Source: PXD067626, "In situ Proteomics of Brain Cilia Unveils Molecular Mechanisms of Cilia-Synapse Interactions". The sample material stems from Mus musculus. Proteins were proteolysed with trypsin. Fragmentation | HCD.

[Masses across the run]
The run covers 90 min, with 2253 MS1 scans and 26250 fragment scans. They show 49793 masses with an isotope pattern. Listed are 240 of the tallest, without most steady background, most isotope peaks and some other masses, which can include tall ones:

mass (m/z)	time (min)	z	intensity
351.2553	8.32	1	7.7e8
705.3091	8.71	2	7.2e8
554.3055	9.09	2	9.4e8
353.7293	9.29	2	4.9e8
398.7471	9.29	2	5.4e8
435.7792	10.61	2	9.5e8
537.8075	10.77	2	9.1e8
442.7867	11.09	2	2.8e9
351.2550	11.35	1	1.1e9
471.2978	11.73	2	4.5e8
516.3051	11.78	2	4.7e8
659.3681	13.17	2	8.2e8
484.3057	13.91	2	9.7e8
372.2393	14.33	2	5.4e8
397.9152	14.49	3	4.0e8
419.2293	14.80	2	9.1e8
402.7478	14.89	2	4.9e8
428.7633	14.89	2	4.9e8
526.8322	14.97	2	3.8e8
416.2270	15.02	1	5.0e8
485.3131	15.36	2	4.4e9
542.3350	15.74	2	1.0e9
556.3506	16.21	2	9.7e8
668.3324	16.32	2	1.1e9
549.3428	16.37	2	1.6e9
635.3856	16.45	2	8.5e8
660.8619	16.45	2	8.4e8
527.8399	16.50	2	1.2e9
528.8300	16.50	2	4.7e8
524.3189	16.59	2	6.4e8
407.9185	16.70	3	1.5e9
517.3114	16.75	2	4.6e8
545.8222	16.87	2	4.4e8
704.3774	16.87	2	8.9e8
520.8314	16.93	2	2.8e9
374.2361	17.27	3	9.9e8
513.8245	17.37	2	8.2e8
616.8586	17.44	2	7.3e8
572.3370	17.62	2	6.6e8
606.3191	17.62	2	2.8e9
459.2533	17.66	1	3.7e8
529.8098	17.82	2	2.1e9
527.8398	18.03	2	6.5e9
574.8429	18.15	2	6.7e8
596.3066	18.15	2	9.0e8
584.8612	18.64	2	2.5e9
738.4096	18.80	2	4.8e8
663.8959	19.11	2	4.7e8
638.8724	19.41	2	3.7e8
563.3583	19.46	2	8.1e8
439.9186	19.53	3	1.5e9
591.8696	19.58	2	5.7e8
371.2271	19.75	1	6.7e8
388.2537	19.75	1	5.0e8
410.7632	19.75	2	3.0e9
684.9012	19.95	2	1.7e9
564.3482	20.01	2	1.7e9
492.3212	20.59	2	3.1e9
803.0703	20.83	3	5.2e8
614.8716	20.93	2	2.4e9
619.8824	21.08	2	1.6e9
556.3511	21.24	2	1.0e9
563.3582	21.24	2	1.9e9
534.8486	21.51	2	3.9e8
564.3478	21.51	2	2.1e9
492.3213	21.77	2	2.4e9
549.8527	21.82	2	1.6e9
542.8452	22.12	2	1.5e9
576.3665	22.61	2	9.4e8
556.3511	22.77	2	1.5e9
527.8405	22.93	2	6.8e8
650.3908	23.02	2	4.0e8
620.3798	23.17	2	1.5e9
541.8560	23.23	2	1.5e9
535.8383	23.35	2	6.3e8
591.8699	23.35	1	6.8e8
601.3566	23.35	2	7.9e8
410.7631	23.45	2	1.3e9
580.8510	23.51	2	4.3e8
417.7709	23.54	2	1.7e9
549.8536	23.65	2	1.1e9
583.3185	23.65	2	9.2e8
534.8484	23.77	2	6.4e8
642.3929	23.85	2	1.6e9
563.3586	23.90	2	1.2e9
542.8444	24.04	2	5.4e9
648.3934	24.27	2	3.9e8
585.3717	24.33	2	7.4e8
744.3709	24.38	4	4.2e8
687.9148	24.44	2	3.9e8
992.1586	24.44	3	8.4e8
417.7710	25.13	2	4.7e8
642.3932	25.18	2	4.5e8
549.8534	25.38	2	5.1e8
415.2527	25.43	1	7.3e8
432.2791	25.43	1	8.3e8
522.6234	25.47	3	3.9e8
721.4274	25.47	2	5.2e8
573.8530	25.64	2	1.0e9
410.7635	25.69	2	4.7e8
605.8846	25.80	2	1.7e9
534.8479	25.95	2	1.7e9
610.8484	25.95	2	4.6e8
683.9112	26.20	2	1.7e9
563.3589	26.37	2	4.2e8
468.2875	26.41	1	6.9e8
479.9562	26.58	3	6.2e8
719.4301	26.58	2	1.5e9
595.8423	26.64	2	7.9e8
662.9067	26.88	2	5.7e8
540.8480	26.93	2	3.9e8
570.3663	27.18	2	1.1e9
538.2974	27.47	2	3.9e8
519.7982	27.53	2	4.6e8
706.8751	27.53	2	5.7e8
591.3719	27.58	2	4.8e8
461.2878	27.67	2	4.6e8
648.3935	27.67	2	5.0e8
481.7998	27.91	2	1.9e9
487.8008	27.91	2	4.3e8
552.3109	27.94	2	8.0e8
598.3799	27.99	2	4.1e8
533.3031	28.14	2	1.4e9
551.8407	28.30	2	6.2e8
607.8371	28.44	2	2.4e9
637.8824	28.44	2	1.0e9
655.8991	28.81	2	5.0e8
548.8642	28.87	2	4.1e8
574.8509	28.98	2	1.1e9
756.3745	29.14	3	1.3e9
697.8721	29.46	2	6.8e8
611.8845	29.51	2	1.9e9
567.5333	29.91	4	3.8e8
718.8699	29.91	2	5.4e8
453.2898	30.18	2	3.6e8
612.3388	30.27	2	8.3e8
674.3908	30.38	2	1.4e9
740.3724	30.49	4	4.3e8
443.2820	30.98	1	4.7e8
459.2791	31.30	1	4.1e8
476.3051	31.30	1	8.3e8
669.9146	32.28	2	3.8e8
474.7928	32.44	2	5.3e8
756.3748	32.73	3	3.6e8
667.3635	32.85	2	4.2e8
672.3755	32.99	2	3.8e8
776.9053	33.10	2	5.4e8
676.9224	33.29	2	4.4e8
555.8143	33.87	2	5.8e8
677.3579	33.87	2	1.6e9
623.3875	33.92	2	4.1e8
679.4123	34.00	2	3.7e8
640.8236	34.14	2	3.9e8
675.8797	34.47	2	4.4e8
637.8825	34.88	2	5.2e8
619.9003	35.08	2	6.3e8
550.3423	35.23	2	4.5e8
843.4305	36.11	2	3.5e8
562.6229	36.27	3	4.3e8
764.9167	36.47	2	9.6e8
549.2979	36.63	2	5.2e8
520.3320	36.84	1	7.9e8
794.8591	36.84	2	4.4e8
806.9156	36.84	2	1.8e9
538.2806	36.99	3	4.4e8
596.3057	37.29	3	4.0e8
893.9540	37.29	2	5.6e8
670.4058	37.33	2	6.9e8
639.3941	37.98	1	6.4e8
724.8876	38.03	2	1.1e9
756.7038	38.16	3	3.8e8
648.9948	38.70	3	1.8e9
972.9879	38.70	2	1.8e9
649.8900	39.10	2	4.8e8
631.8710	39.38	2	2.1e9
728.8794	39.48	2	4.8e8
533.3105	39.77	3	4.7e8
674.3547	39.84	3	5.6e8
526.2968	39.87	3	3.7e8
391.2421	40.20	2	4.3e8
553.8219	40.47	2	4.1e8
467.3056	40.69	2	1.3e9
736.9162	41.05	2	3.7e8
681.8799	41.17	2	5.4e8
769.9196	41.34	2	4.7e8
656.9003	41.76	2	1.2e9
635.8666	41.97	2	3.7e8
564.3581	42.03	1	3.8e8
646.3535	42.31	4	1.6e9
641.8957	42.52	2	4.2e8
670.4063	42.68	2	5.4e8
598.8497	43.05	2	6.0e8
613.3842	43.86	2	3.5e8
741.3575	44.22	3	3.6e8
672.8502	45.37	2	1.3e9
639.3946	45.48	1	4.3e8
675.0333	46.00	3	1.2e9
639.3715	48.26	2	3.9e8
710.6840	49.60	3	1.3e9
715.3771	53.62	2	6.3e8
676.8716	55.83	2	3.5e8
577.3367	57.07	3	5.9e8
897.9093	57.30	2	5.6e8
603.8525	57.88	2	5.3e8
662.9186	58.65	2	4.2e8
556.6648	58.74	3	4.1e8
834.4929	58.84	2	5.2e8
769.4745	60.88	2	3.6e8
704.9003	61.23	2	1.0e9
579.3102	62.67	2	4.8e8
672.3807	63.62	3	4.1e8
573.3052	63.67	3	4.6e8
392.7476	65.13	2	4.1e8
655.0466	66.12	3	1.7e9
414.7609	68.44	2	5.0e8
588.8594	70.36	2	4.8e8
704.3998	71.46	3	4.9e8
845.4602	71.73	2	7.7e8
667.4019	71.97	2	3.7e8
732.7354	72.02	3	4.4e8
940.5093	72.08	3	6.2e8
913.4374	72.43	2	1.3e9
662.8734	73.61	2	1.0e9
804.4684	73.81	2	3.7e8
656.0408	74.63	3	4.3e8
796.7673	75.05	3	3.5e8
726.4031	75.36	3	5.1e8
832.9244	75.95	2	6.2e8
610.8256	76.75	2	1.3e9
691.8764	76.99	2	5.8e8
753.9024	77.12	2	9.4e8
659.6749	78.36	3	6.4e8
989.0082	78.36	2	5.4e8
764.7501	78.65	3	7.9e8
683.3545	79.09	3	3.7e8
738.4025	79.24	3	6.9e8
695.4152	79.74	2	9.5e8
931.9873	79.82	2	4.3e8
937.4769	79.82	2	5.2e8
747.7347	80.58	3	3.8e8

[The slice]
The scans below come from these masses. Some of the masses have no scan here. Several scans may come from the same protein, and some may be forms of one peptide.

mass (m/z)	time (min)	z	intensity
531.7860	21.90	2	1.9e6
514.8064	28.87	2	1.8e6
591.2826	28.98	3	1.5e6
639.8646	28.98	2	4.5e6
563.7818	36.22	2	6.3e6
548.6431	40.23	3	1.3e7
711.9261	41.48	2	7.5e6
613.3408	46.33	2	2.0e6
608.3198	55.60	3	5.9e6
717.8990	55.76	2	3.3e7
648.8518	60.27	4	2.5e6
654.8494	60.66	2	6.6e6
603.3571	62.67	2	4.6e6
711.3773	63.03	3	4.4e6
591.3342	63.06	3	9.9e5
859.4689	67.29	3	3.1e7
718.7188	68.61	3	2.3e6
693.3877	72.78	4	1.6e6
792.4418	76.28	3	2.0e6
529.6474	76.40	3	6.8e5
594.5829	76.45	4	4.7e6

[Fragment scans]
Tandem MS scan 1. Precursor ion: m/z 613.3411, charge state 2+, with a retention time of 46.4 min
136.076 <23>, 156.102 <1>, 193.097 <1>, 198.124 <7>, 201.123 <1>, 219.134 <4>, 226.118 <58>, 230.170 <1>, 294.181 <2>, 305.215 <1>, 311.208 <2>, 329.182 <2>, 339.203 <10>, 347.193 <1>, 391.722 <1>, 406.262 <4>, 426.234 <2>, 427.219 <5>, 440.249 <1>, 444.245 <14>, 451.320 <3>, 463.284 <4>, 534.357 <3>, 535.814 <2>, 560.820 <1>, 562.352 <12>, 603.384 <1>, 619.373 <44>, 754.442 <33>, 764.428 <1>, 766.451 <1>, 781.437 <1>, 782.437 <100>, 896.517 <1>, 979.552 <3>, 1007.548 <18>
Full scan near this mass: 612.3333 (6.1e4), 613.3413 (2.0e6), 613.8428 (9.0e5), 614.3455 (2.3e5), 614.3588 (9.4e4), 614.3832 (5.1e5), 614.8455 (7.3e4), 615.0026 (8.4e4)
Rank 1: [+304.2071]-TGVGYPQLS
Assignment confidence: confident, 99%
Source protein: GMP reductase 1 (Gmpr, Q9DCZ1) (or a close relative)
Fragment matches: y2+ = 219.13, y3+ = 347.19, y4+ = 444.25, b1+ = 406.26, b2+ = 463.28, b3+ = 562.35, b4+ = 619.37, b5+ = 782.44, b7+ = 1007.55, y2-H2O+ = 201.12, y3-H2O+ = 329.18, y4-H2O+ = 426.23, y4-NH3+ = 427.22, b5-H2O+ = 764.43, a3+ = 534.36, a5+ = 754.44, a7+ = 979.55, internal-PQ-CO = 198.12, internal-PQ = 226.12, internal-PQL = 339.20, imm. Y = 136.08, cleaved tag = 305.22

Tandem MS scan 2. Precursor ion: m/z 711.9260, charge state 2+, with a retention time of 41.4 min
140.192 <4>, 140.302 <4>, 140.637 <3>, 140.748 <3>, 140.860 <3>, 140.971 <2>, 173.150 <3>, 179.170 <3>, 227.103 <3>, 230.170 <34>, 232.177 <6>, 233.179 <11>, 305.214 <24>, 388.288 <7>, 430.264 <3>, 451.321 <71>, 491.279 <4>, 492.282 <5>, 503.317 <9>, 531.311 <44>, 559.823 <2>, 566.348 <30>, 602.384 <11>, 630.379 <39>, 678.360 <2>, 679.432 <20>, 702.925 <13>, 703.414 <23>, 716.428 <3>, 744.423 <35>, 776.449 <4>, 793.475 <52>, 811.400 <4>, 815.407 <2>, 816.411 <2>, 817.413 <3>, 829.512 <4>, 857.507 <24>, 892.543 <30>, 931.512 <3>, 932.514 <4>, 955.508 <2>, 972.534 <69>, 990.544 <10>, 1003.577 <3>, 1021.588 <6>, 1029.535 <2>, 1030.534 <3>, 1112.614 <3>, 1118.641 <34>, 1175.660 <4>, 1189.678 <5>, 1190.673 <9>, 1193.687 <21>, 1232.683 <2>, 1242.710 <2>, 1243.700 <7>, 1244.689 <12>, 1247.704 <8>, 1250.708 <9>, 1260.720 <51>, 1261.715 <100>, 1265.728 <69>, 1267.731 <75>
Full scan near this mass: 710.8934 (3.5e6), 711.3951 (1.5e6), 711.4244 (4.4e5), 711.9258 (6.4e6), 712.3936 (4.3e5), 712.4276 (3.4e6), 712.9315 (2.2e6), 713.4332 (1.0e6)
Rank 1: [+304.2071]-PEVNLDK[+304.2071]
Assignment confidence: confident, 99%
Source protein: Versican core protein (Vcan, Q62059)
Fragment matches: y1+ = 451.32, y2+ = 566.35, y3+ = 679.43, y4+ = 793.48, y5+ = 892.54, y6+ = 1021.59, b2+ = 531.31, b3+ = 630.38, b4+ = 744.42, b5+ = 857.51, b6+ = 972.53, y4-NH3+ = 776.45, y6-H2O+ = 1003.58, b6-NH3+ = 955.51, a2+ = 503.32, a3+ = 602.38, a4+ = 716.43, a5+ = 829.51, prec-H2O++ = 702.93, prec-NH3++ = 703.41, cleaved tag = 305.21

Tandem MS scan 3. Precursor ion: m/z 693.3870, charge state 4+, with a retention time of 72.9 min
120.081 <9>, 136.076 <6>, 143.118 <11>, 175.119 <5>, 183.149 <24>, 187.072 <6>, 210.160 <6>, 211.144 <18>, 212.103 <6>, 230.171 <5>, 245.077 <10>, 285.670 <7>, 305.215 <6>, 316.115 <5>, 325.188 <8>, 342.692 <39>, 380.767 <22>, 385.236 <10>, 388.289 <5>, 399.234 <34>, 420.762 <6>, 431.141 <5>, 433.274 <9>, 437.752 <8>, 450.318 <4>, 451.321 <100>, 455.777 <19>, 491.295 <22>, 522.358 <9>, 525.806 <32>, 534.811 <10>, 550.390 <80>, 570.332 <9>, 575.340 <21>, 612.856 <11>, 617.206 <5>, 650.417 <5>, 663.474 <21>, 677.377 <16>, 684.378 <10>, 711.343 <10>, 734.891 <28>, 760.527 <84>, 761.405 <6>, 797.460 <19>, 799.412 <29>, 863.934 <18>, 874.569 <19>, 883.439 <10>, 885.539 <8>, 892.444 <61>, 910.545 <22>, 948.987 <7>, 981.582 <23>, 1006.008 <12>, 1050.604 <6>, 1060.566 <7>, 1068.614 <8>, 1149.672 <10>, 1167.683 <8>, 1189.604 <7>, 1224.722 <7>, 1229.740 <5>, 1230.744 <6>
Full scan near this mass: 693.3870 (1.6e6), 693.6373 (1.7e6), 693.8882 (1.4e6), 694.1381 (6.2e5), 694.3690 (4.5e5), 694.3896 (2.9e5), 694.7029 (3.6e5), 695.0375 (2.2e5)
Rank 1: [+304.2071]-QHNILASVGEDEEGINPLVK[+304.2071]
Assignment confidence: confident, 99%
Source protein: Vacuolar protein sorting-associated protein 11 homolog (Vps11, Q91W86)
Fragment matches: y1+ = 451.32, y2+ = 550.39, y3+ = 663.47, y4+ = 760.53, y4++ = 380.77, y5+ = 874.57, b1+ = 433.27, b2+ = 570.33, b2++ = 285.67, b3+ = 684.38, b3++ = 342.69, b4+ = 797.46, b4++ = 399.23, b5+ = 910.55, b5++ = 455.78, b6+ = 981.58, b6++ = 491.30, b7+ = 1068.61, b7++ = 534.81, b8+ = 1167.68, b9++ = 612.86, b10++ = 677.38, b11++ = 734.89, b12++ = 799.41, b13++ = 863.93, b14++ = 892.44, b15++ = 948.99, b16++ = 1006.01, b7-H2O+ = 1050.60, b7-H2O++ = 525.81, b8-H2O+ = 1149.67, b8-H2O++ = 575.34, b14-H2O++ = 883.44, internal-PL-CO = 183.15, internal-GE = 187.07, internal-PL = 211.14, internal-NP = 212.10, internal-ED = 245.08, internal-EEG = 316.12, internal-INP = 325.19, internal-GEDE = 431.14, cleaved tag = 305.22

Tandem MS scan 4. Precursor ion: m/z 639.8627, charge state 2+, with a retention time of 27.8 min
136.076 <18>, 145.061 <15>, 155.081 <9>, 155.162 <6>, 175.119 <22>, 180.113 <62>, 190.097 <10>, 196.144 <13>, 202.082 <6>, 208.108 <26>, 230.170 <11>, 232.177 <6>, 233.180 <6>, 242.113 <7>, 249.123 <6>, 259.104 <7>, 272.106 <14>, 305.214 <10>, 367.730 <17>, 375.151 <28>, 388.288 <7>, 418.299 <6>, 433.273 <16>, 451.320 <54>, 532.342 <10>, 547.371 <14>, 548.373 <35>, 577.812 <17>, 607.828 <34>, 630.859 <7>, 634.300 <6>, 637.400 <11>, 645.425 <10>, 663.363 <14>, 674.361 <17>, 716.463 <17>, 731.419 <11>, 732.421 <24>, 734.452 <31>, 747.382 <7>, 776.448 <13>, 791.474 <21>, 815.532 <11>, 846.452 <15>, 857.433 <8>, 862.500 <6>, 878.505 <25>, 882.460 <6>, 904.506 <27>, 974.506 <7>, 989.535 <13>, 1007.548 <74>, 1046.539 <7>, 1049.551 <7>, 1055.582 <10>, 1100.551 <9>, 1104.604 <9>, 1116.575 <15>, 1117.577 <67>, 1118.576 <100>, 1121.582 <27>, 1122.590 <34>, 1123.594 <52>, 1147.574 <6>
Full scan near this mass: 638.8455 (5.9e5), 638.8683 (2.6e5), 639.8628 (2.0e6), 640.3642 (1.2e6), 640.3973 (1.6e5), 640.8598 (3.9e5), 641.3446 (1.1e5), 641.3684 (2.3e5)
Rank 1: [+304.2071]-QVIAVC[+57.0215]ER
Assignment confidence: probable, 90%
Source protein: Vacuolar protein sorting-associated protein 11 homolog (Vps11, Q91W86)
Fragment matches: y1+ = 175.12, y5+ = 634.30, y6+ = 747.38, y7+ = 846.45, b1+ = 433.27, b2+ = 532.34, b3+ = 645.43, b4+ = 716.46, b5+ = 815.53, b7+ = 1104.60, prec-H2O++ = 630.86, cleaved tag = 305.21

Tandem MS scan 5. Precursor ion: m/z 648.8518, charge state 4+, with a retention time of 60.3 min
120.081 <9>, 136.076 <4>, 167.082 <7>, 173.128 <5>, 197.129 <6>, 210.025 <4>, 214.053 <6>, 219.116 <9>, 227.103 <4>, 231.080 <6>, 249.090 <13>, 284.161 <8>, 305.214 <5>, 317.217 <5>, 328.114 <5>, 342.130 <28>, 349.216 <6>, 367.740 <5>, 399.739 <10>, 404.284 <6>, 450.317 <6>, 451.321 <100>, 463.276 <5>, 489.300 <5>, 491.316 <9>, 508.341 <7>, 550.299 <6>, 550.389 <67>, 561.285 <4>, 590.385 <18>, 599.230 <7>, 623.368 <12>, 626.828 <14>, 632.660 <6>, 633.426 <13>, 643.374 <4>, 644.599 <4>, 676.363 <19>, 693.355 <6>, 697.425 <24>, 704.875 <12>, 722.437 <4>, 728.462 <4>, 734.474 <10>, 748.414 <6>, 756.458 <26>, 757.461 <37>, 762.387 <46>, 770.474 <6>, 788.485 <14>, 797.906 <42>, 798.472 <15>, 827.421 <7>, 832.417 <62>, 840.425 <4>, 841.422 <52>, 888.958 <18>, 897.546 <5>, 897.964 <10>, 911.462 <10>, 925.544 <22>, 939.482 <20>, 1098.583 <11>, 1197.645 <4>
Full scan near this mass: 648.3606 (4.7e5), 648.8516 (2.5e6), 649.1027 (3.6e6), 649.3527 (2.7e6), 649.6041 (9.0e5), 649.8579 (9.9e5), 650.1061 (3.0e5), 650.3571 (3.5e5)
Rank 1: [+304.2071]-VSVPTHPDDVGDASLTM[+15.9949]VK[+304.2071]
Assignment confidence: confident, 99%
Source protein: Versican core protein (Vcan, Q62059)
Fragment matches: y1+ = 451.32, y2+ = 550.39, y3+ = 697.43, y3++ = 349.22, y4+ = 798.47, y4++ = 399.74, b1+ = 404.28, b2+ = 491.32, b3+ = 590.39, b5+ = 788.49, b6+ = 925.54, b6++ = 463.28, b9++ = 626.83, b10++ = 676.36, b11++ = 704.88, b12++ = 762.39, b13++ = 797.91, b14++ = 841.42, b15++ = 897.96, y3-CH4SO+ = 633.43, y3-CH4SO++ = 317.22, y4-CH4SO+ = 734.47, y4-CH4SO++ = 367.74, b5-H2O+ = 770.47, b14-H2O++ = 832.42, b15-H2O++ = 888.96, b16-H2O++ = 939.48, a6+ = 897.55, prec-NH3++++ = 644.60, internal-VP = 197.13, internal-TM[+15.9949]-H2O = 231.08, internal-TM[+15.9949] = 249.09, internal-SVP = 284.16, internal-PDD = 328.11, internal-PDDVGD = 599.23, cleaved tag = 305.21

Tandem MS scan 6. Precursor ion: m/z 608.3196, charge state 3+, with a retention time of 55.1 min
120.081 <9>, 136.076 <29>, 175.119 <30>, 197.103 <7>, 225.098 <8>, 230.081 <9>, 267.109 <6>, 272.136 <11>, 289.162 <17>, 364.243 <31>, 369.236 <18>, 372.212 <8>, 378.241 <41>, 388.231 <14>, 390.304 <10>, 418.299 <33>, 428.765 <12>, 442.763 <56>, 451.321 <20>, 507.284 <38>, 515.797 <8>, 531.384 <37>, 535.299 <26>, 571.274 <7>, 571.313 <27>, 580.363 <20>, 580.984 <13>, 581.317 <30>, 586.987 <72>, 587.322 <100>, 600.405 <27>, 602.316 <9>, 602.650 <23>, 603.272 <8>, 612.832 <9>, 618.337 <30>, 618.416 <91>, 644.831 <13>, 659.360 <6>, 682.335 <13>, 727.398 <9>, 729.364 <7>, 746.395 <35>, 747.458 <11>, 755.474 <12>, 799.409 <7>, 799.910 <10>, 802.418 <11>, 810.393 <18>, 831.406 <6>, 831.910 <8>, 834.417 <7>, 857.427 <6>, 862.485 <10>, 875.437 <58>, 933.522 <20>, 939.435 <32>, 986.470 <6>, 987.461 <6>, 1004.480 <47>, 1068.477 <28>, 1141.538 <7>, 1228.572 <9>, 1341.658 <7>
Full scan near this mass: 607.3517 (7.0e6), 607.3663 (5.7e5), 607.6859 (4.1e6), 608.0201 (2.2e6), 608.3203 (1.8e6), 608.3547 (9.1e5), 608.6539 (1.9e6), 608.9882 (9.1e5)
Rank 1: [+304.2071]-ILSHEEQM[+15.9949]FVNR
Assignment confidence: confident, 99%
Source protein: Versican core protein (Vcan, Q62059)
Fragment matches: y1+ = 175.12, y2+ = 289.16, y3+ = 388.23, y4+ = 535.30, y5+ = 682.34, y6+ = 810.39, y7+ = 939.44, y8+ = 1068.48, y9++ = 603.27, b1+ = 418.30, b2+ = 531.38, b3+ = 618.42, b4+ = 755.47, b4++ = 378.24, b5++ = 442.76, b6++ = 507.28, b7++ = 571.31, b8++ = 644.83, y2-NH3+ = 272.14, y5-CH4SO+ = 618.34, y6-CH4SO+ = 746.40, y7-CH4SO+ = 875.44, y8-CH4SO+ = 1004.48, y9-CH4SO+ = 1141.54, y9-CH4SO++ = 571.27, y10-CH4SO+ = 1228.57, y11-CH4SO+ = 1341.66, b3-H2O+ = 600.41, b4-H2O++ = 369.24, a1+ = 390.30, prec-CH4SO+++ = 586.99, prec-H2O+++ = 602.32, prec-NH3+++ = 602.65, internal-SH-CO = 197.10, internal-SH = 225.10, internal-HE = 267.11, imm. F = 120.08, prec-CH4SO+++ iso1 = 587.32

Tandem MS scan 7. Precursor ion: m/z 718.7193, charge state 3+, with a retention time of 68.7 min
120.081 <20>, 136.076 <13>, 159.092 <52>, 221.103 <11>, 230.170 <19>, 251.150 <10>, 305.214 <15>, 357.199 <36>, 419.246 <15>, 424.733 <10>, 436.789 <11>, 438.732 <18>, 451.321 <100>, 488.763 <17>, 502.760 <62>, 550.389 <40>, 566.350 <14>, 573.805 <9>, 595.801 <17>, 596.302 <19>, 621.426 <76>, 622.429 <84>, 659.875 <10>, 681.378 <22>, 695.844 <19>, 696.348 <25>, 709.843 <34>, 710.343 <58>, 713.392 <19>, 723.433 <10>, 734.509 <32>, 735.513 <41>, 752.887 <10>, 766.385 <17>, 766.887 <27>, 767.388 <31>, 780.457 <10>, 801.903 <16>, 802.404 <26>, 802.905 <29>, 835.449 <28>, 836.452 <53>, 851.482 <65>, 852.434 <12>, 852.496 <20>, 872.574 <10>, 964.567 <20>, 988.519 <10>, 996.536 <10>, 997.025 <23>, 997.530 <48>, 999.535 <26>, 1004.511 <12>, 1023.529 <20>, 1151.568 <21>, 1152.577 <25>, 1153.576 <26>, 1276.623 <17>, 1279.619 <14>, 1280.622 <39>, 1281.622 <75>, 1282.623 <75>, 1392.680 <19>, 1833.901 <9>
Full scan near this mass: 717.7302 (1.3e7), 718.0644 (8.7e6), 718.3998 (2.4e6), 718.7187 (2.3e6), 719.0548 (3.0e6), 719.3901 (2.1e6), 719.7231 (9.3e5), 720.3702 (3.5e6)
Rank 1: [+304.2071]-VGHDYQWIGLN[+0.9840]DK[+304.2071]
Assignment confidence: confident, 99%
Source protein: Versican core protein (Vcan, Q62059)
Fragment matches: y1+ = 451.32, y2+ = 566.35, y3+ = 681.38, y5+ = 851.48, y6+ = 964.57, b4+ = 713.39, b4++ = 357.20, b5++ = 438.73, b6+ = 1004.51, b6++ = 502.76, b7++ = 595.80, imm. Y = 136.08, imm. W = 159.09, cleaved tag = 305.21, b7++ iso1 = 596.30

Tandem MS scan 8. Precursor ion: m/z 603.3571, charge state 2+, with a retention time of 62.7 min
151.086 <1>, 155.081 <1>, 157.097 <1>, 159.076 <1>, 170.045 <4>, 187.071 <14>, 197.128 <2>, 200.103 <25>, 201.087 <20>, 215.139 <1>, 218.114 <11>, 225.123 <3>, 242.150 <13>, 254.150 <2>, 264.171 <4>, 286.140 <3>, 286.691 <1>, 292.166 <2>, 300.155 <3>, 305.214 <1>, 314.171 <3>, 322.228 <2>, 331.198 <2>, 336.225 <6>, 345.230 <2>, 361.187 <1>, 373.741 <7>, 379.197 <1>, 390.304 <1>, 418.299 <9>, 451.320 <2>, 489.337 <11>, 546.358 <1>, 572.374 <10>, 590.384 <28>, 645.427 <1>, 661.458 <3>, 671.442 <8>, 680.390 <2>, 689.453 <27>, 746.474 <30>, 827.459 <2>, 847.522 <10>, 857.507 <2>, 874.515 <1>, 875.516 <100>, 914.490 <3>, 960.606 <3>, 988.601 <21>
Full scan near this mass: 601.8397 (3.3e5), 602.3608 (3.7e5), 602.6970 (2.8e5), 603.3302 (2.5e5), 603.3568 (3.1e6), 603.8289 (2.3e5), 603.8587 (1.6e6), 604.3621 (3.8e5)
Rank 1: [+304.2071]-LATVGELQA
Assignment confidence: confident, 99%
Source protein: Versican core protein (Vcan, Q62059)
Fragment matches: y2+ = 218.11, y3+ = 331.20, b1+ = 418.30, b2+ = 489.34, b3+ = 590.38, b4+ = 689.45, b5+ = 746.47, b6+ = 875.52, b7+ = 988.60, y2-H2O+ = 200.10, y2-NH3+ = 201.09, y3-NH3+ = 314.17, b3-H2O+ = 572.37, b4-H2O+ = 671.44, b6-H2O+ = 857.51, a1+ = 390.30, a4+ = 661.46, a6+ = 847.52, a7+ = 960.61, internal-VG = 157.10, internal-GE-CO = 159.08, internal-GE = 187.07, internal-LQ = 242.15, internal-VGE = 286.14, internal-GEL = 300.16, cleaved tag = 305.21

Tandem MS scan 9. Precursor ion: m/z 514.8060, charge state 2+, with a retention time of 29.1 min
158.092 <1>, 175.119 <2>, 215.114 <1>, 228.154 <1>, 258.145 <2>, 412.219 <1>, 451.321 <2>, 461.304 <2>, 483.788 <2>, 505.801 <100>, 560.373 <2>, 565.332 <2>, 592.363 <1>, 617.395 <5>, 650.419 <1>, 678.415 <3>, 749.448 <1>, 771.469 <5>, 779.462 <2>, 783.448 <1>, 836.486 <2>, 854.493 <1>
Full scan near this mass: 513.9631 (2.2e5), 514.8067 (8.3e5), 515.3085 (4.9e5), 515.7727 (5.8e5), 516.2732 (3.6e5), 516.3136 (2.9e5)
Rank 1: [+304.2071]-GVVGPGPAA
Assignment confidence: possible, 50%
Source protein: Oxysterol-binding protein 1 (Osbp, Q3B7Z2), if the peptide is right
Fragment matches: y3+ = 258.15, y5+ = 412.22, b2+ = 461.30, b3+ = 560.37, b4+ = 617.40, b6+ = 771.47, prec-H2O++ = 505.80

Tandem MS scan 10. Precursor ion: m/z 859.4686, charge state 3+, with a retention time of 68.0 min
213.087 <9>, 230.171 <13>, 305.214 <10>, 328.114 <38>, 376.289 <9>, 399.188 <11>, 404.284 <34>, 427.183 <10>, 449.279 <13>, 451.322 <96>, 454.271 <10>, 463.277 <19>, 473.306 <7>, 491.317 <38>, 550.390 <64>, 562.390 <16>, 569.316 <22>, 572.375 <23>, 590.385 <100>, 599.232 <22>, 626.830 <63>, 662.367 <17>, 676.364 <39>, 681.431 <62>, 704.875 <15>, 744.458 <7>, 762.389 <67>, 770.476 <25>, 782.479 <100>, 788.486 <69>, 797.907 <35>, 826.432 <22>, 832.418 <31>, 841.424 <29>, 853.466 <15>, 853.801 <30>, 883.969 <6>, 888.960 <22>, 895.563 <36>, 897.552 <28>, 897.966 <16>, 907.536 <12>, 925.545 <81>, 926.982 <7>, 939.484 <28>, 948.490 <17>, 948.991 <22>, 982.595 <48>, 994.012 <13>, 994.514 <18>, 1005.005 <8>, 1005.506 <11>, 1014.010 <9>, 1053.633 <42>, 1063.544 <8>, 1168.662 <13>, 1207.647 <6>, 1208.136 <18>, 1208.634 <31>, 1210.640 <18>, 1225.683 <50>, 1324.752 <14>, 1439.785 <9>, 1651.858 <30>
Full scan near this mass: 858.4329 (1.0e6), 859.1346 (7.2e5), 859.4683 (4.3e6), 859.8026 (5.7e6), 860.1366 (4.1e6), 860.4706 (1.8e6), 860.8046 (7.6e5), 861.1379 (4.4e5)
Relative to scan 5, this peptide measures about 15.99 Da lighter. Shared peaks include that scan's b10++, b11++, b12++, b13++, b14++, b15++, y1+ and y2+. Moved by the same mass: that scan's y3+ to 681.43, y4+ to 782.48.
Rank 1: [+304.2071]-VSVPTHPDDVGDASLTMVK[+304.2071]
Assignment confidence: confident, 99%
Source protein: Versican core protein (Vcan, Q62059)
Fragment matches: y1+ = 451.32, y2+ = 550.39, y3+ = 681.43, y4+ = 782.48, y5+ = 895.56, y6+ = 982.60, y7+ = 1053.63, y8+ = 1168.66, y9+ = 1225.68, y10+ = 1324.75, y11+ = 1439.79, y13+ = 1651.86, y13++ = 826.43, y16++ = 994.01, b1+ = 404.28, b2+ = 491.32, b3+ = 590.39, b5+ = 788.49, b6+ = 925.55, b6++ = 463.28, b8++ = 569.32, b9++ = 626.83, b10++ = 676.36, b11++ = 704.88, b12++ = 762.39, b13++ = 797.91, b14++ = 841.42, b15++ = 897.97, b16++ = 948.49, b17++ = 1014.01, b18++ = 1063.54, b2-H2O+ = 473.31, b3-H2O+ = 572.38, b5-H2O+ = 770.48, b6-H2O+ = 907.54, b6-H2O++ = 454.27, b14-H2O++ = 832.42, b15-H2O++ = 888.96, b16-H2O++ = 939.48, b17-H2O++ = 1005.01, a1+ = 376.29, a3+ = 562.39, a6+ = 897.55, prec-H2O+++ = 853.47, prec-NH3+++ = 853.80, internal-PD = 213.09, internal-PDD = 328.11, internal-PDDV = 427.18, internal-PDDVGD = 599.23, cleaved tag = 305.21, b16++ iso1 = 948.99, y16++ iso1 = 994.51, b17-H2O++ iso1 = 1005.51

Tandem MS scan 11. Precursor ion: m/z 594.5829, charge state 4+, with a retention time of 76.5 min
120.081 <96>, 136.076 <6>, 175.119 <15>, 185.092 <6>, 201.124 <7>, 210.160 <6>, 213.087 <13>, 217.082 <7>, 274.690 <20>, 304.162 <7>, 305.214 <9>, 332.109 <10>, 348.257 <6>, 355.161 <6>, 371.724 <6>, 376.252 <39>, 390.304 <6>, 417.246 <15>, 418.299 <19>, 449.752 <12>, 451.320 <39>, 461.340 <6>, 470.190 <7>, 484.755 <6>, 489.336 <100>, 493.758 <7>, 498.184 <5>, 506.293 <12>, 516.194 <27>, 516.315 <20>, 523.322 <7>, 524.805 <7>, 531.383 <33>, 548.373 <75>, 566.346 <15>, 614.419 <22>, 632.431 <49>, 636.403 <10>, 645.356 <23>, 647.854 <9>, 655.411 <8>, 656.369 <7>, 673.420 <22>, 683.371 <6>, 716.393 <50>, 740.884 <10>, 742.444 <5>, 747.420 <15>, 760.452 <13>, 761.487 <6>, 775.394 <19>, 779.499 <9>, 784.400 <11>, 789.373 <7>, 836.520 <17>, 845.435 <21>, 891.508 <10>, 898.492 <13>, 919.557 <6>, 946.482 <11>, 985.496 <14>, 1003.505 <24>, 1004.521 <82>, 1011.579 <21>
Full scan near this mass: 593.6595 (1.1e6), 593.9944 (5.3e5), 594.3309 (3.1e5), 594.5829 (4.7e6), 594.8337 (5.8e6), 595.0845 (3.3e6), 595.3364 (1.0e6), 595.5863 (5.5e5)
Rank 1: [+304.2071]-DVHLEIPDAADSFIPK[+304.2071]
Assignment confidence: confident, 99%
Source protein: RAB11-binding protein RELCH (Relch, Q148V7)
Fragment matches: y1+ = 451.32, y2+ = 548.37, y2++ = 274.69, b3+ = 656.37, b5+ = 898.49, b5++ = 449.75, b6+ = 1011.58, b6++ = 506.29, b9++ = 647.85, b10++ = 683.37, b11++ = 740.88, b12++ = 784.40, b12-H2O++ = 775.39, internal-PDAA = 355.16, internal-PDAAD = 470.19, imm. F = 120.08, cleaved tag = 305.21

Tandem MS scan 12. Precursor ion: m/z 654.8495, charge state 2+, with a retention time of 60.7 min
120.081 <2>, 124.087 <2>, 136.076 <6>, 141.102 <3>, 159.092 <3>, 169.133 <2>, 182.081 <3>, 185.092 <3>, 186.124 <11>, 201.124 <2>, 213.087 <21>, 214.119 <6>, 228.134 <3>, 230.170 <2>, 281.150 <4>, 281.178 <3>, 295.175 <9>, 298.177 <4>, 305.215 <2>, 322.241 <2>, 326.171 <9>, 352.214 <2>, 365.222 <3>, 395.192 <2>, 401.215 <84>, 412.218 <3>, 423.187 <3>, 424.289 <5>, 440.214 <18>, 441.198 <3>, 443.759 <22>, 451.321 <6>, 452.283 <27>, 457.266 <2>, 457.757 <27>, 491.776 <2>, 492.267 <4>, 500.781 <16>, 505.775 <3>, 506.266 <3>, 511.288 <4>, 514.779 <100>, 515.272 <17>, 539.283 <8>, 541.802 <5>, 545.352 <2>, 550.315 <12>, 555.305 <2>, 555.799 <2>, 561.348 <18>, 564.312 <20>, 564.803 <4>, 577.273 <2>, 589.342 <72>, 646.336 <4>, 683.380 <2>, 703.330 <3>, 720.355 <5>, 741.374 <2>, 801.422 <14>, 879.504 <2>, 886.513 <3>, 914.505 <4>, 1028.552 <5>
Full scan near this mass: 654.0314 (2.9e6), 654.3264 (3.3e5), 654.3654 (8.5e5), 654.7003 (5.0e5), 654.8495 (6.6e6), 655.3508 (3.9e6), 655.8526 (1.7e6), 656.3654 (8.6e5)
Rank 1: [+304.2071]-FHPDINVY
Assignment confidence: confident, 98%
Source protein: Versican core protein (Vcan, Q62059)
Fragment matches: y1+ = 182.08, y2+ = 281.15, y3+ = 395.19, y6+ = 720.36, b1+ = 452.28, b2+ = 589.34, b4+ = 801.42, b4++ = 401.22, b5+ = 914.51, b5++ = 457.76, b6+ = 1028.55, b6++ = 514.78, b7++ = 564.31, y6-NH3+ = 703.33, b6-H2O++ = 505.78, b6-NH3++ = 506.27, b7-H2O++ = 555.31, b7-NH3++ = 555.80, a1+ = 424.29, a2+ = 561.35, a5+ = 886.51, prec-NH3++ = 646.34, internal-PD-CO = 185.09, internal-NV-CO = 186.12, internal-PD = 213.09, internal-NV = 214.12, internal-IN = 228.13, internal-PDI = 326.17, internal-PDIN = 440.21, internal-PDINV = 539.28, imm. F = 120.08, imm. Y = 136.08, cleaved tag = 305.22

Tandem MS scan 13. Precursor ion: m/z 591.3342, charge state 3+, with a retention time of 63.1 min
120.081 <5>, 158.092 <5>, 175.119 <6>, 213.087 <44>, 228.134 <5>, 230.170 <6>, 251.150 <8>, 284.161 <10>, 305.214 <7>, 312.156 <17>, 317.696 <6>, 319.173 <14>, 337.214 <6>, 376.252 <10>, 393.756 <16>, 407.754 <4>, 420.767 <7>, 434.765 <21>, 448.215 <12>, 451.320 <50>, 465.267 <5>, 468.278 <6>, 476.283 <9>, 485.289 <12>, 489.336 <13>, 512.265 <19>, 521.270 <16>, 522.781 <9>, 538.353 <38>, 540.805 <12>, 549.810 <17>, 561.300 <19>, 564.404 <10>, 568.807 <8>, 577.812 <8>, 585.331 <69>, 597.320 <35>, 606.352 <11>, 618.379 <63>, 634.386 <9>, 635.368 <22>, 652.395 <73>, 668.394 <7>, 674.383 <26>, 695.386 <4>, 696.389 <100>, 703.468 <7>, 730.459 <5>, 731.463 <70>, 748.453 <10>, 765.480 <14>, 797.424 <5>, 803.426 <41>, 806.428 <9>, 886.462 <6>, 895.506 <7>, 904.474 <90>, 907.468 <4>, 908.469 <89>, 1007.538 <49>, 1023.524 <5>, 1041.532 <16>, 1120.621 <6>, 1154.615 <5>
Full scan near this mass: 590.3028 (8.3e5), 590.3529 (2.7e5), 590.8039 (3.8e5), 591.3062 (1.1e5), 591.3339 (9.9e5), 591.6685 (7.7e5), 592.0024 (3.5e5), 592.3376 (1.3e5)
Rank 1: [+304.2071]-ALELHTELLESGR
Assignment confidence: confident, 99%
Source protein: RAB11-binding protein RELCH (Relch, Q148V7)
Fragment matches: y1+ = 175.12, y3+ = 319.17, y4+ = 448.22, y5+ = 561.30, y6+ = 674.38, y7+ = 803.43, y8+ = 904.47, y9+ = 1041.53, y9++ = 521.27, y10+ = 1154.62, y10++ = 577.81, b1+ = 376.25, b2+ = 489.34, b3+ = 618.38, b4+ = 731.46, b5++ = 434.77, b6++ = 485.29, b7++ = 549.81, b8++ = 606.35, y1-NH3+ = 158.09, y8-H2O+ = 886.46, y9-H2O+ = 1023.52, y9-H2O++ = 512.27, y10-H2O++ = 568.81, b6-H2O++ = 476.28, b7-H2O++ = 540.81, a4+ = 703.47, prec-H2O+++ = 585.33, internal-LH = 251.15, cleaved tag = 305.21

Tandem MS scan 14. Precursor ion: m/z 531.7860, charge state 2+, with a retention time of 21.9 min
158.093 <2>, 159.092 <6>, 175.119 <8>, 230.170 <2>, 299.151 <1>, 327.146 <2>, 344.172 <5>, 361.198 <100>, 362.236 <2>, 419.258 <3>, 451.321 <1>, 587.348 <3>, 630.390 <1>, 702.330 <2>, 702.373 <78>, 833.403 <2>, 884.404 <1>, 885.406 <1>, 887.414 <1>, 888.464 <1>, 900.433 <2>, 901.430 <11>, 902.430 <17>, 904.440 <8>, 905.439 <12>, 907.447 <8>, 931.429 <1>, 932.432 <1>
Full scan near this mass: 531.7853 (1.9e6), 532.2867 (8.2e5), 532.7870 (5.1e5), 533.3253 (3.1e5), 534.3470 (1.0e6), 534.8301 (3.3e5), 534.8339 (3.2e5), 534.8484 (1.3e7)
Rank 1: [+304.2071]-GGPADWR
Assignment confidence: confident, 99%
Source protein: Mpv17-like protein (Mpv17l, Q99MS3)
Fragment matches: y1+ = 175.12, y2+ = 361.20, b1+ = 362.24, b2+ = 419.26, b4+ = 587.35, b5+ = 702.37, y1-NH3+ = 158.09, y2-NH3+ = 344.17, imm. W = 159.09

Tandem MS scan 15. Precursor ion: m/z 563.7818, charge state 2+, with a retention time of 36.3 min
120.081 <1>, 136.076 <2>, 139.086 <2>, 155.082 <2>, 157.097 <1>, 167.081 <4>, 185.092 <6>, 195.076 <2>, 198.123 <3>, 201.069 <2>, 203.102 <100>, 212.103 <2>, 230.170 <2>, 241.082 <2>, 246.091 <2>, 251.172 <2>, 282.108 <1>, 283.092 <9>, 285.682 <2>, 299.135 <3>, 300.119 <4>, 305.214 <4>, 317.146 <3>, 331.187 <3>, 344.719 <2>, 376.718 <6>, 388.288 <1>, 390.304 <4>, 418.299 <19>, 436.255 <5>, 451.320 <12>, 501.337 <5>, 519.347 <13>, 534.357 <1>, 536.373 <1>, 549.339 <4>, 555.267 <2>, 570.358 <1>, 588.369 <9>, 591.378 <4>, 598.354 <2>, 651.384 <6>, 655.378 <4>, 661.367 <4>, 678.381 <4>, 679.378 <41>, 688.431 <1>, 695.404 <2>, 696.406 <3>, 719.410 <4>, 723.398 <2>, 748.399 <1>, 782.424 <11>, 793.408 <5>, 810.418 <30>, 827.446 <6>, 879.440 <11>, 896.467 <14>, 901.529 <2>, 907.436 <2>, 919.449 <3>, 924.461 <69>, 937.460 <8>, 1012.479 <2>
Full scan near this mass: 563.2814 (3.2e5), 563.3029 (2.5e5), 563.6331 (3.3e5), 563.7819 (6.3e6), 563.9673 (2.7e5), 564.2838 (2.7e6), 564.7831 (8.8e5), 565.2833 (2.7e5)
Rank 1: [+304.2071]-ITC[+57.0215]MNPS
Assignment confidence: probable, 95%
Source protein: Versican core protein (Vcan, Q62059)
Fragment matches: y2+ = 203.10, y3+ = 317.15, b1+ = 418.30, b2+ = 519.35, b3+ = 679.38, b4+ = 810.42, b5+ = 924.46, y2-H2O+ = 185.09, y3-H2O+ = 299.14, y3-NH3+ = 300.12, b2-H2O+ = 501.34, b3-H2O+ = 661.37, b5-NH3+ = 907.44, a1+ = 390.30, a3+ = 651.38, a4+ = 782.42, a5+ = 896.47, prec-NH3++ = 555.27, internal-NP = 212.10, internal-MN = 246.09, cleaved tag = 305.21

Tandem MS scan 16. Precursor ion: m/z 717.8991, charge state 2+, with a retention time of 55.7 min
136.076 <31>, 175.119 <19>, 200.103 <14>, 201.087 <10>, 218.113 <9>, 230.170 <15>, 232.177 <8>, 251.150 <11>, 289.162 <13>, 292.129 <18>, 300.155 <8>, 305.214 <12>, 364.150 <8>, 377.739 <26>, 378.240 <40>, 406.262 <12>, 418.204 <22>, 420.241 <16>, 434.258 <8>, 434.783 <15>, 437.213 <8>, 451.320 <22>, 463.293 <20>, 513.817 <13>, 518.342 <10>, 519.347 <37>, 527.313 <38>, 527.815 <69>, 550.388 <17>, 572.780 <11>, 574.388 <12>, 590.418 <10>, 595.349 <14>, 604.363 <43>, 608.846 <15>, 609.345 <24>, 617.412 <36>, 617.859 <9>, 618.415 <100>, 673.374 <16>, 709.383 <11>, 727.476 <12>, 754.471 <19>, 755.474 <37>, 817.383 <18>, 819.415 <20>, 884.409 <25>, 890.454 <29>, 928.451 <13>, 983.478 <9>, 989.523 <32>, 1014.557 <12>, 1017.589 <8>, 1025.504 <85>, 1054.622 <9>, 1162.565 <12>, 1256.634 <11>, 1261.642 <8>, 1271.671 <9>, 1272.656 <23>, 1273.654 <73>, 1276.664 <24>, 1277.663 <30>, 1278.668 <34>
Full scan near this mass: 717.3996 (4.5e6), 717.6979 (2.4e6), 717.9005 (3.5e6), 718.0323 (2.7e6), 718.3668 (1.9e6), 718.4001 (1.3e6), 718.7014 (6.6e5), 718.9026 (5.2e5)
Rank 1: unidentified

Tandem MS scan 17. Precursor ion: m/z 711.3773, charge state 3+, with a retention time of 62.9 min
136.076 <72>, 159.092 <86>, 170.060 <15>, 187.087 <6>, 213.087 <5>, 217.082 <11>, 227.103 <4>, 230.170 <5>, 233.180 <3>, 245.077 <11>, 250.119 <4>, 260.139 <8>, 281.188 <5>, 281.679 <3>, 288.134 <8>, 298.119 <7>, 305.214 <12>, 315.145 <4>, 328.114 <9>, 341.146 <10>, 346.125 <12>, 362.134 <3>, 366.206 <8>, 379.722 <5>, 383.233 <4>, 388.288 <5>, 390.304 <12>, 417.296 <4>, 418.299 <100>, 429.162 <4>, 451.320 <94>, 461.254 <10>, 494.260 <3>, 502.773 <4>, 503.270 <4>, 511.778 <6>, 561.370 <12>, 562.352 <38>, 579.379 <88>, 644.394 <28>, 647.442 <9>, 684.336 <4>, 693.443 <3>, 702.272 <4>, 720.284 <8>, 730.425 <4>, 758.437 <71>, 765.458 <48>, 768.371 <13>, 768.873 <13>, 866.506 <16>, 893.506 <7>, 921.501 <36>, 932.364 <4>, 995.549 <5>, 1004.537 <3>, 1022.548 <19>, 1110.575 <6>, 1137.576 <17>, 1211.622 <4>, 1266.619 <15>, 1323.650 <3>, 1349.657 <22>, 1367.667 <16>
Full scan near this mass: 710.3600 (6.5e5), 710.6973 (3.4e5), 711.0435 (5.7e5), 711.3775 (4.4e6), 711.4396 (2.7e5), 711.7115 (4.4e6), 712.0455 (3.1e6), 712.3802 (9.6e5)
Rank 1: [+304.2071]-LPENYTDETWQK[+304.2071]
Assignment confidence: confident, 99%
Source protein: Cullin-4B (Cul4b, A2A432)
Fragment matches: y1+ = 451.32, y2+ = 579.38, y3+ = 765.46, y3++ = 383.23, y4+ = 866.51, y5+ = 995.55, y6+ = 1110.58, y7+ = 1211.62, b1+ = 418.30, b3+ = 644.39, b4+ = 758.44, b5+ = 921.50, b6+ = 1022.55, b7+ = 1137.58, b8+ = 1266.62, b9+ = 1367.67, y2-H2O+ = 561.37, y2-NH3+ = 562.35, y2-NH3++ = 281.68, b6-H2O+ = 1004.54, b9-H2O+ = 1349.66, a1+ = 390.30, a5+ = 893.51, internal-TD = 217.08, internal-PE = 227.10, internal-DE = 245.08, internal-TW-CO = 260.14, internal-TW = 288.13, internal-WQ = 315.15, internal-TDE-H2O = 328.11, internal-PEN = 341.15, internal-TDE = 346.13, internal-PENYTD = 720.28, imm. Y = 136.08, imm. W = 159.09, cleaved tag = 305.21

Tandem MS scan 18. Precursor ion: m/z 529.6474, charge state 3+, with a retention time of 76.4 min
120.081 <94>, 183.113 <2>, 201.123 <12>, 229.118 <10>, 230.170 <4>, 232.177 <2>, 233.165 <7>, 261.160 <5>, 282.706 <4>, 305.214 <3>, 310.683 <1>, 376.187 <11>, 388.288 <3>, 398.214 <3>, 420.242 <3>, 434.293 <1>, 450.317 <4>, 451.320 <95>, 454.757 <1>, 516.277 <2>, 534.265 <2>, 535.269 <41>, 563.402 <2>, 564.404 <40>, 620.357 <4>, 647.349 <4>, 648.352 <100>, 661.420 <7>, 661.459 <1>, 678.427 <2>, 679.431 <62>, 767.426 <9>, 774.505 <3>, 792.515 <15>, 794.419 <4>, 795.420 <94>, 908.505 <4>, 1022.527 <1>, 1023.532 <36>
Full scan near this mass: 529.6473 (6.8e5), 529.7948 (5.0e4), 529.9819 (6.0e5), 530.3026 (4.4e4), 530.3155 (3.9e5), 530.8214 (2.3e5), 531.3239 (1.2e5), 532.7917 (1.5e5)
Rank 1: [+304.2071]-DDIFLDLK[+304.2071]
Assignment confidence: confident, 99%
Source protein: Mpv17-like protein (Mpv17l, Q99MS3)
Fragment matches: y1+ = 451.32, y2+ = 564.40, y2++ = 282.71, y3+ = 679.43, y4+ = 792.52, b1+ = 420.24, b2+ = 535.27, b3+ = 648.35, b4+ = 795.42, b5+ = 908.51, b6+ = 1023.53, y1-NH3+ = 434.29, y3-H2O+ = 661.42, y4-H2O+ = 774.51, a3+ = 620.36, a4+ = 767.43, internal-DI-CO = 201.12, internal-DI = 229.12, internal-IF-CO = 233.17, internal-IF = 261.16, internal-DIF = 376.19, imm. F = 120.08, cleaved tag = 305.21

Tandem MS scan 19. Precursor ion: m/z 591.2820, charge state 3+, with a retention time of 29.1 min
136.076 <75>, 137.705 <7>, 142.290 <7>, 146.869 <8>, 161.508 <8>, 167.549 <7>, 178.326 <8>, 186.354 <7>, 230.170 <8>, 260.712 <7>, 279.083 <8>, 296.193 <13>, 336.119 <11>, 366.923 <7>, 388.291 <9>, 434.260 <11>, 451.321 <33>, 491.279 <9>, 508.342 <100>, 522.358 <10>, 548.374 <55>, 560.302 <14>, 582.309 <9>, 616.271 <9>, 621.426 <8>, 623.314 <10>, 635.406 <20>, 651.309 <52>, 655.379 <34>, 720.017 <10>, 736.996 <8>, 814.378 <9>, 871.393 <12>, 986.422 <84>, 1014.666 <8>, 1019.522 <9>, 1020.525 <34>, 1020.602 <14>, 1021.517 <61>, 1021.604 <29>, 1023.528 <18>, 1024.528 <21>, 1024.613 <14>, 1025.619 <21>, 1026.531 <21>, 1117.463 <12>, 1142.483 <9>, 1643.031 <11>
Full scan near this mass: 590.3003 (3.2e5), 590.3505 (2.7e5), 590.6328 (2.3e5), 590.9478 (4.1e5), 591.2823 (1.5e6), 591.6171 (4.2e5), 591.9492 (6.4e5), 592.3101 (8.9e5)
Rank 1: [+304.2071]-EGC[+57.0215]YGDMM[+15.9949]GK[+304.2071]
Assignment confidence: confident, 99%
Source protein: Versican core protein (Vcan, Q62059)
Fragment matches: y1+ = 451.32, y2+ = 508.34, y3+ = 655.38, b1+ = 434.26, b2+ = 491.28, b3+ = 651.31, b4+ = 814.38, b5+ = 871.39, b6+ = 986.42, b7+ = 1117.46, a3+ = 623.31, internal-MM[+15.9949] = 279.08, internal-YGD = 336.12, imm. Y = 136.08

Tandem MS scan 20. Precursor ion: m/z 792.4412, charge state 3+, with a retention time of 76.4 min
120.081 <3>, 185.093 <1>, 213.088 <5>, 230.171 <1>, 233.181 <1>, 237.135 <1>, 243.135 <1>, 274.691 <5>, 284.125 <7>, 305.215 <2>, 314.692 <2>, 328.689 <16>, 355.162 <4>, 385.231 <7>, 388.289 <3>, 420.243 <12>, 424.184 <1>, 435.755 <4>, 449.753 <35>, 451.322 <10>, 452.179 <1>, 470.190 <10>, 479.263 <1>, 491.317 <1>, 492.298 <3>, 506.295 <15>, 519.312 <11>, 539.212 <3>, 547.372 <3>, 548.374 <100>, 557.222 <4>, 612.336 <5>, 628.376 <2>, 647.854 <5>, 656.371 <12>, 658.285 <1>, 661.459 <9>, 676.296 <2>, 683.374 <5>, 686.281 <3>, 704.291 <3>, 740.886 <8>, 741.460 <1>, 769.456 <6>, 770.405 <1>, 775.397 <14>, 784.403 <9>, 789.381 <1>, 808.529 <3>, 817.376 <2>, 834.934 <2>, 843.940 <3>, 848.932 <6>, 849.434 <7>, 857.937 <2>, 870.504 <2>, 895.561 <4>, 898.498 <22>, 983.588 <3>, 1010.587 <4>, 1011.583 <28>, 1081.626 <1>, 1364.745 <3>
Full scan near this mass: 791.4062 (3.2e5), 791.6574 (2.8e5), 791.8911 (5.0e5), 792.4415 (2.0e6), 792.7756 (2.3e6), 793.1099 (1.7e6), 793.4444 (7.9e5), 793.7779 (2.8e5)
The same neutral mass as scan 11, at another charge and at about the same time. The peaks in common include scan 11's b6++, b9++, b10++, b11++, b12++, y1+, y2+ and y2++.
Rank 1: [+304.2071]-DVHLEIPDAADSFIPK[+304.2071]
Assignment confidence: confident, 99%
Source protein: RAB11-binding protein RELCH (Relch, Q148V7)
Fragment matches: y1+ = 451.32, y2+ = 548.37, y2++ = 274.69, y3+ = 661.46, y4+ = 808.53, y5+ = 895.56, y6+ = 1010.59, y7+ = 1081.63, y10+ = 1364.75, b1+ = 420.24, b2+ = 519.31, b3+ = 656.37, b3++ = 328.69, b4+ = 769.46, b4++ = 385.23, b5+ = 898.50, b5++ = 449.75, b6+ = 1011.58, b6++ = 506.30, b8++ = 612.34, b9++ = 647.85, b10++ = 683.37, b11++ = 740.89, b12++ = 784.40, b13++ = 857.94, b12-H2O++ = 775.40, b13-H2O++ = 848.93, a2+ = 491.32, a3+ = 628.38, a4+ = 741.46, a5+ = 870.50, a6+ = 983.59, internal-PD-CO = 185.09, internal-PD = 213.09, internal-VH = 237.14, internal-LE = 243.14, internal-PDA = 284.13, internal-PDAA = 355.16, internal-PDAAD = 470.19, internal-VHLE = 479.26, internal-PDAADS = 557.22, imm. F = 120.08, cleaved tag = 305.22, b13-H2O++ iso1 = 849.43

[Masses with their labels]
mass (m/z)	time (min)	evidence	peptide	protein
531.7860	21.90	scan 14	[+304.2071]-GGPADWR	Mpv17l
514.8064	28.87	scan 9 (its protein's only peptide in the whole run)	[+304.2071]-GVVGPGPAA (uncertain)	Osbp, if the peptide is right (rests on one peptide)
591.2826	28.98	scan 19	[+304.2071]-EGC[+57.0215]YGDMM[+15.9949]GK[+304.2071]	Vcan
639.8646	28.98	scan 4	[+304.2071]-QVIAVC[+57.0215]ER	Vps11
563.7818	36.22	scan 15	[+304.2071]-ITC[+57.0215]MNPS	Vcan
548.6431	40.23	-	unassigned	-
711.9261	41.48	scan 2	[+304.2071]-PEVNLDK[+304.2071]	Vcan
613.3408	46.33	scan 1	[+304.2071]-TGVGYPQLS	Gmpr (or a close relative)
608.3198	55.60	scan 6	[+304.2071]-ILSHEEQM[+15.9949]FVNR	Vcan
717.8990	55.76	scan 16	unassigned	-
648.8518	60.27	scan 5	[+304.2071]-VSVPTHPDDVGDASLTM[+15.9949]VK[+304.2071]	Vcan
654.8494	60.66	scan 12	[+304.2071]-FHPDINVY	Vcan
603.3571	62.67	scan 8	[+304.2071]-LATVGELQA	Vcan
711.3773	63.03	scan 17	[+304.2071]-LPENYTDETWQK[+304.2071]	Cul4b
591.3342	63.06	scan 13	[+304.2071]-ALELHTELLESGR	Relch
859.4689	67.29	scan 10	[+304.2071]-VSVPTHPDDVGDASLTMVK[+304.2071]	Vcan
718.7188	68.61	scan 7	[+304.2071]-VGHDYQWIGLN[+0.9840]DK[+304.2071]	Vcan
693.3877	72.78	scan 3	[+304.2071]-QHNILASVGEDEEGINPLVK[+304.2071]	Vps11
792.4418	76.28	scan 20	[+304.2071]-DVHLEIPDAADSFIPK[+304.2071]	Relch
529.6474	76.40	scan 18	[+304.2071]-DDIFLDLK[+304.2071]	Mpv17l
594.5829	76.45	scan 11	[+304.2071]-DVHLEIPDAADSFIPK[+304.2071]	Relch

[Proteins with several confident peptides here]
- Scans 2, 5, 6, 7, 8, 10, 12, 15 and 19: 8 peptides of Versican core protein (Vcan, Q62059). These scans cover residues 101-119, 215-224, 277-285, 1291-1298, 2073-2079, 3169-3193 and 3312-3318 of its 3357 residues.
- Scans 3 and 4: 2 peptides of Vacuolar protein sorting-associated protein 11 homolog (Vps11, Q91W86). These scans cover residues 95-114 and 704-711 of its 941 residues.
- Scans 11, 13 and 20: 2 peptides of RAB11-binding protein RELCH (Relch, Q148V7). These scans cover residues 110-122 and 435-450 of its 1216 residues.
- Scans 14 and 18: 2 peptides of Mpv17-like protein (Mpv17l, Q99MS3). These scans cover residues 40-46 and 112-119 of its 194 residues.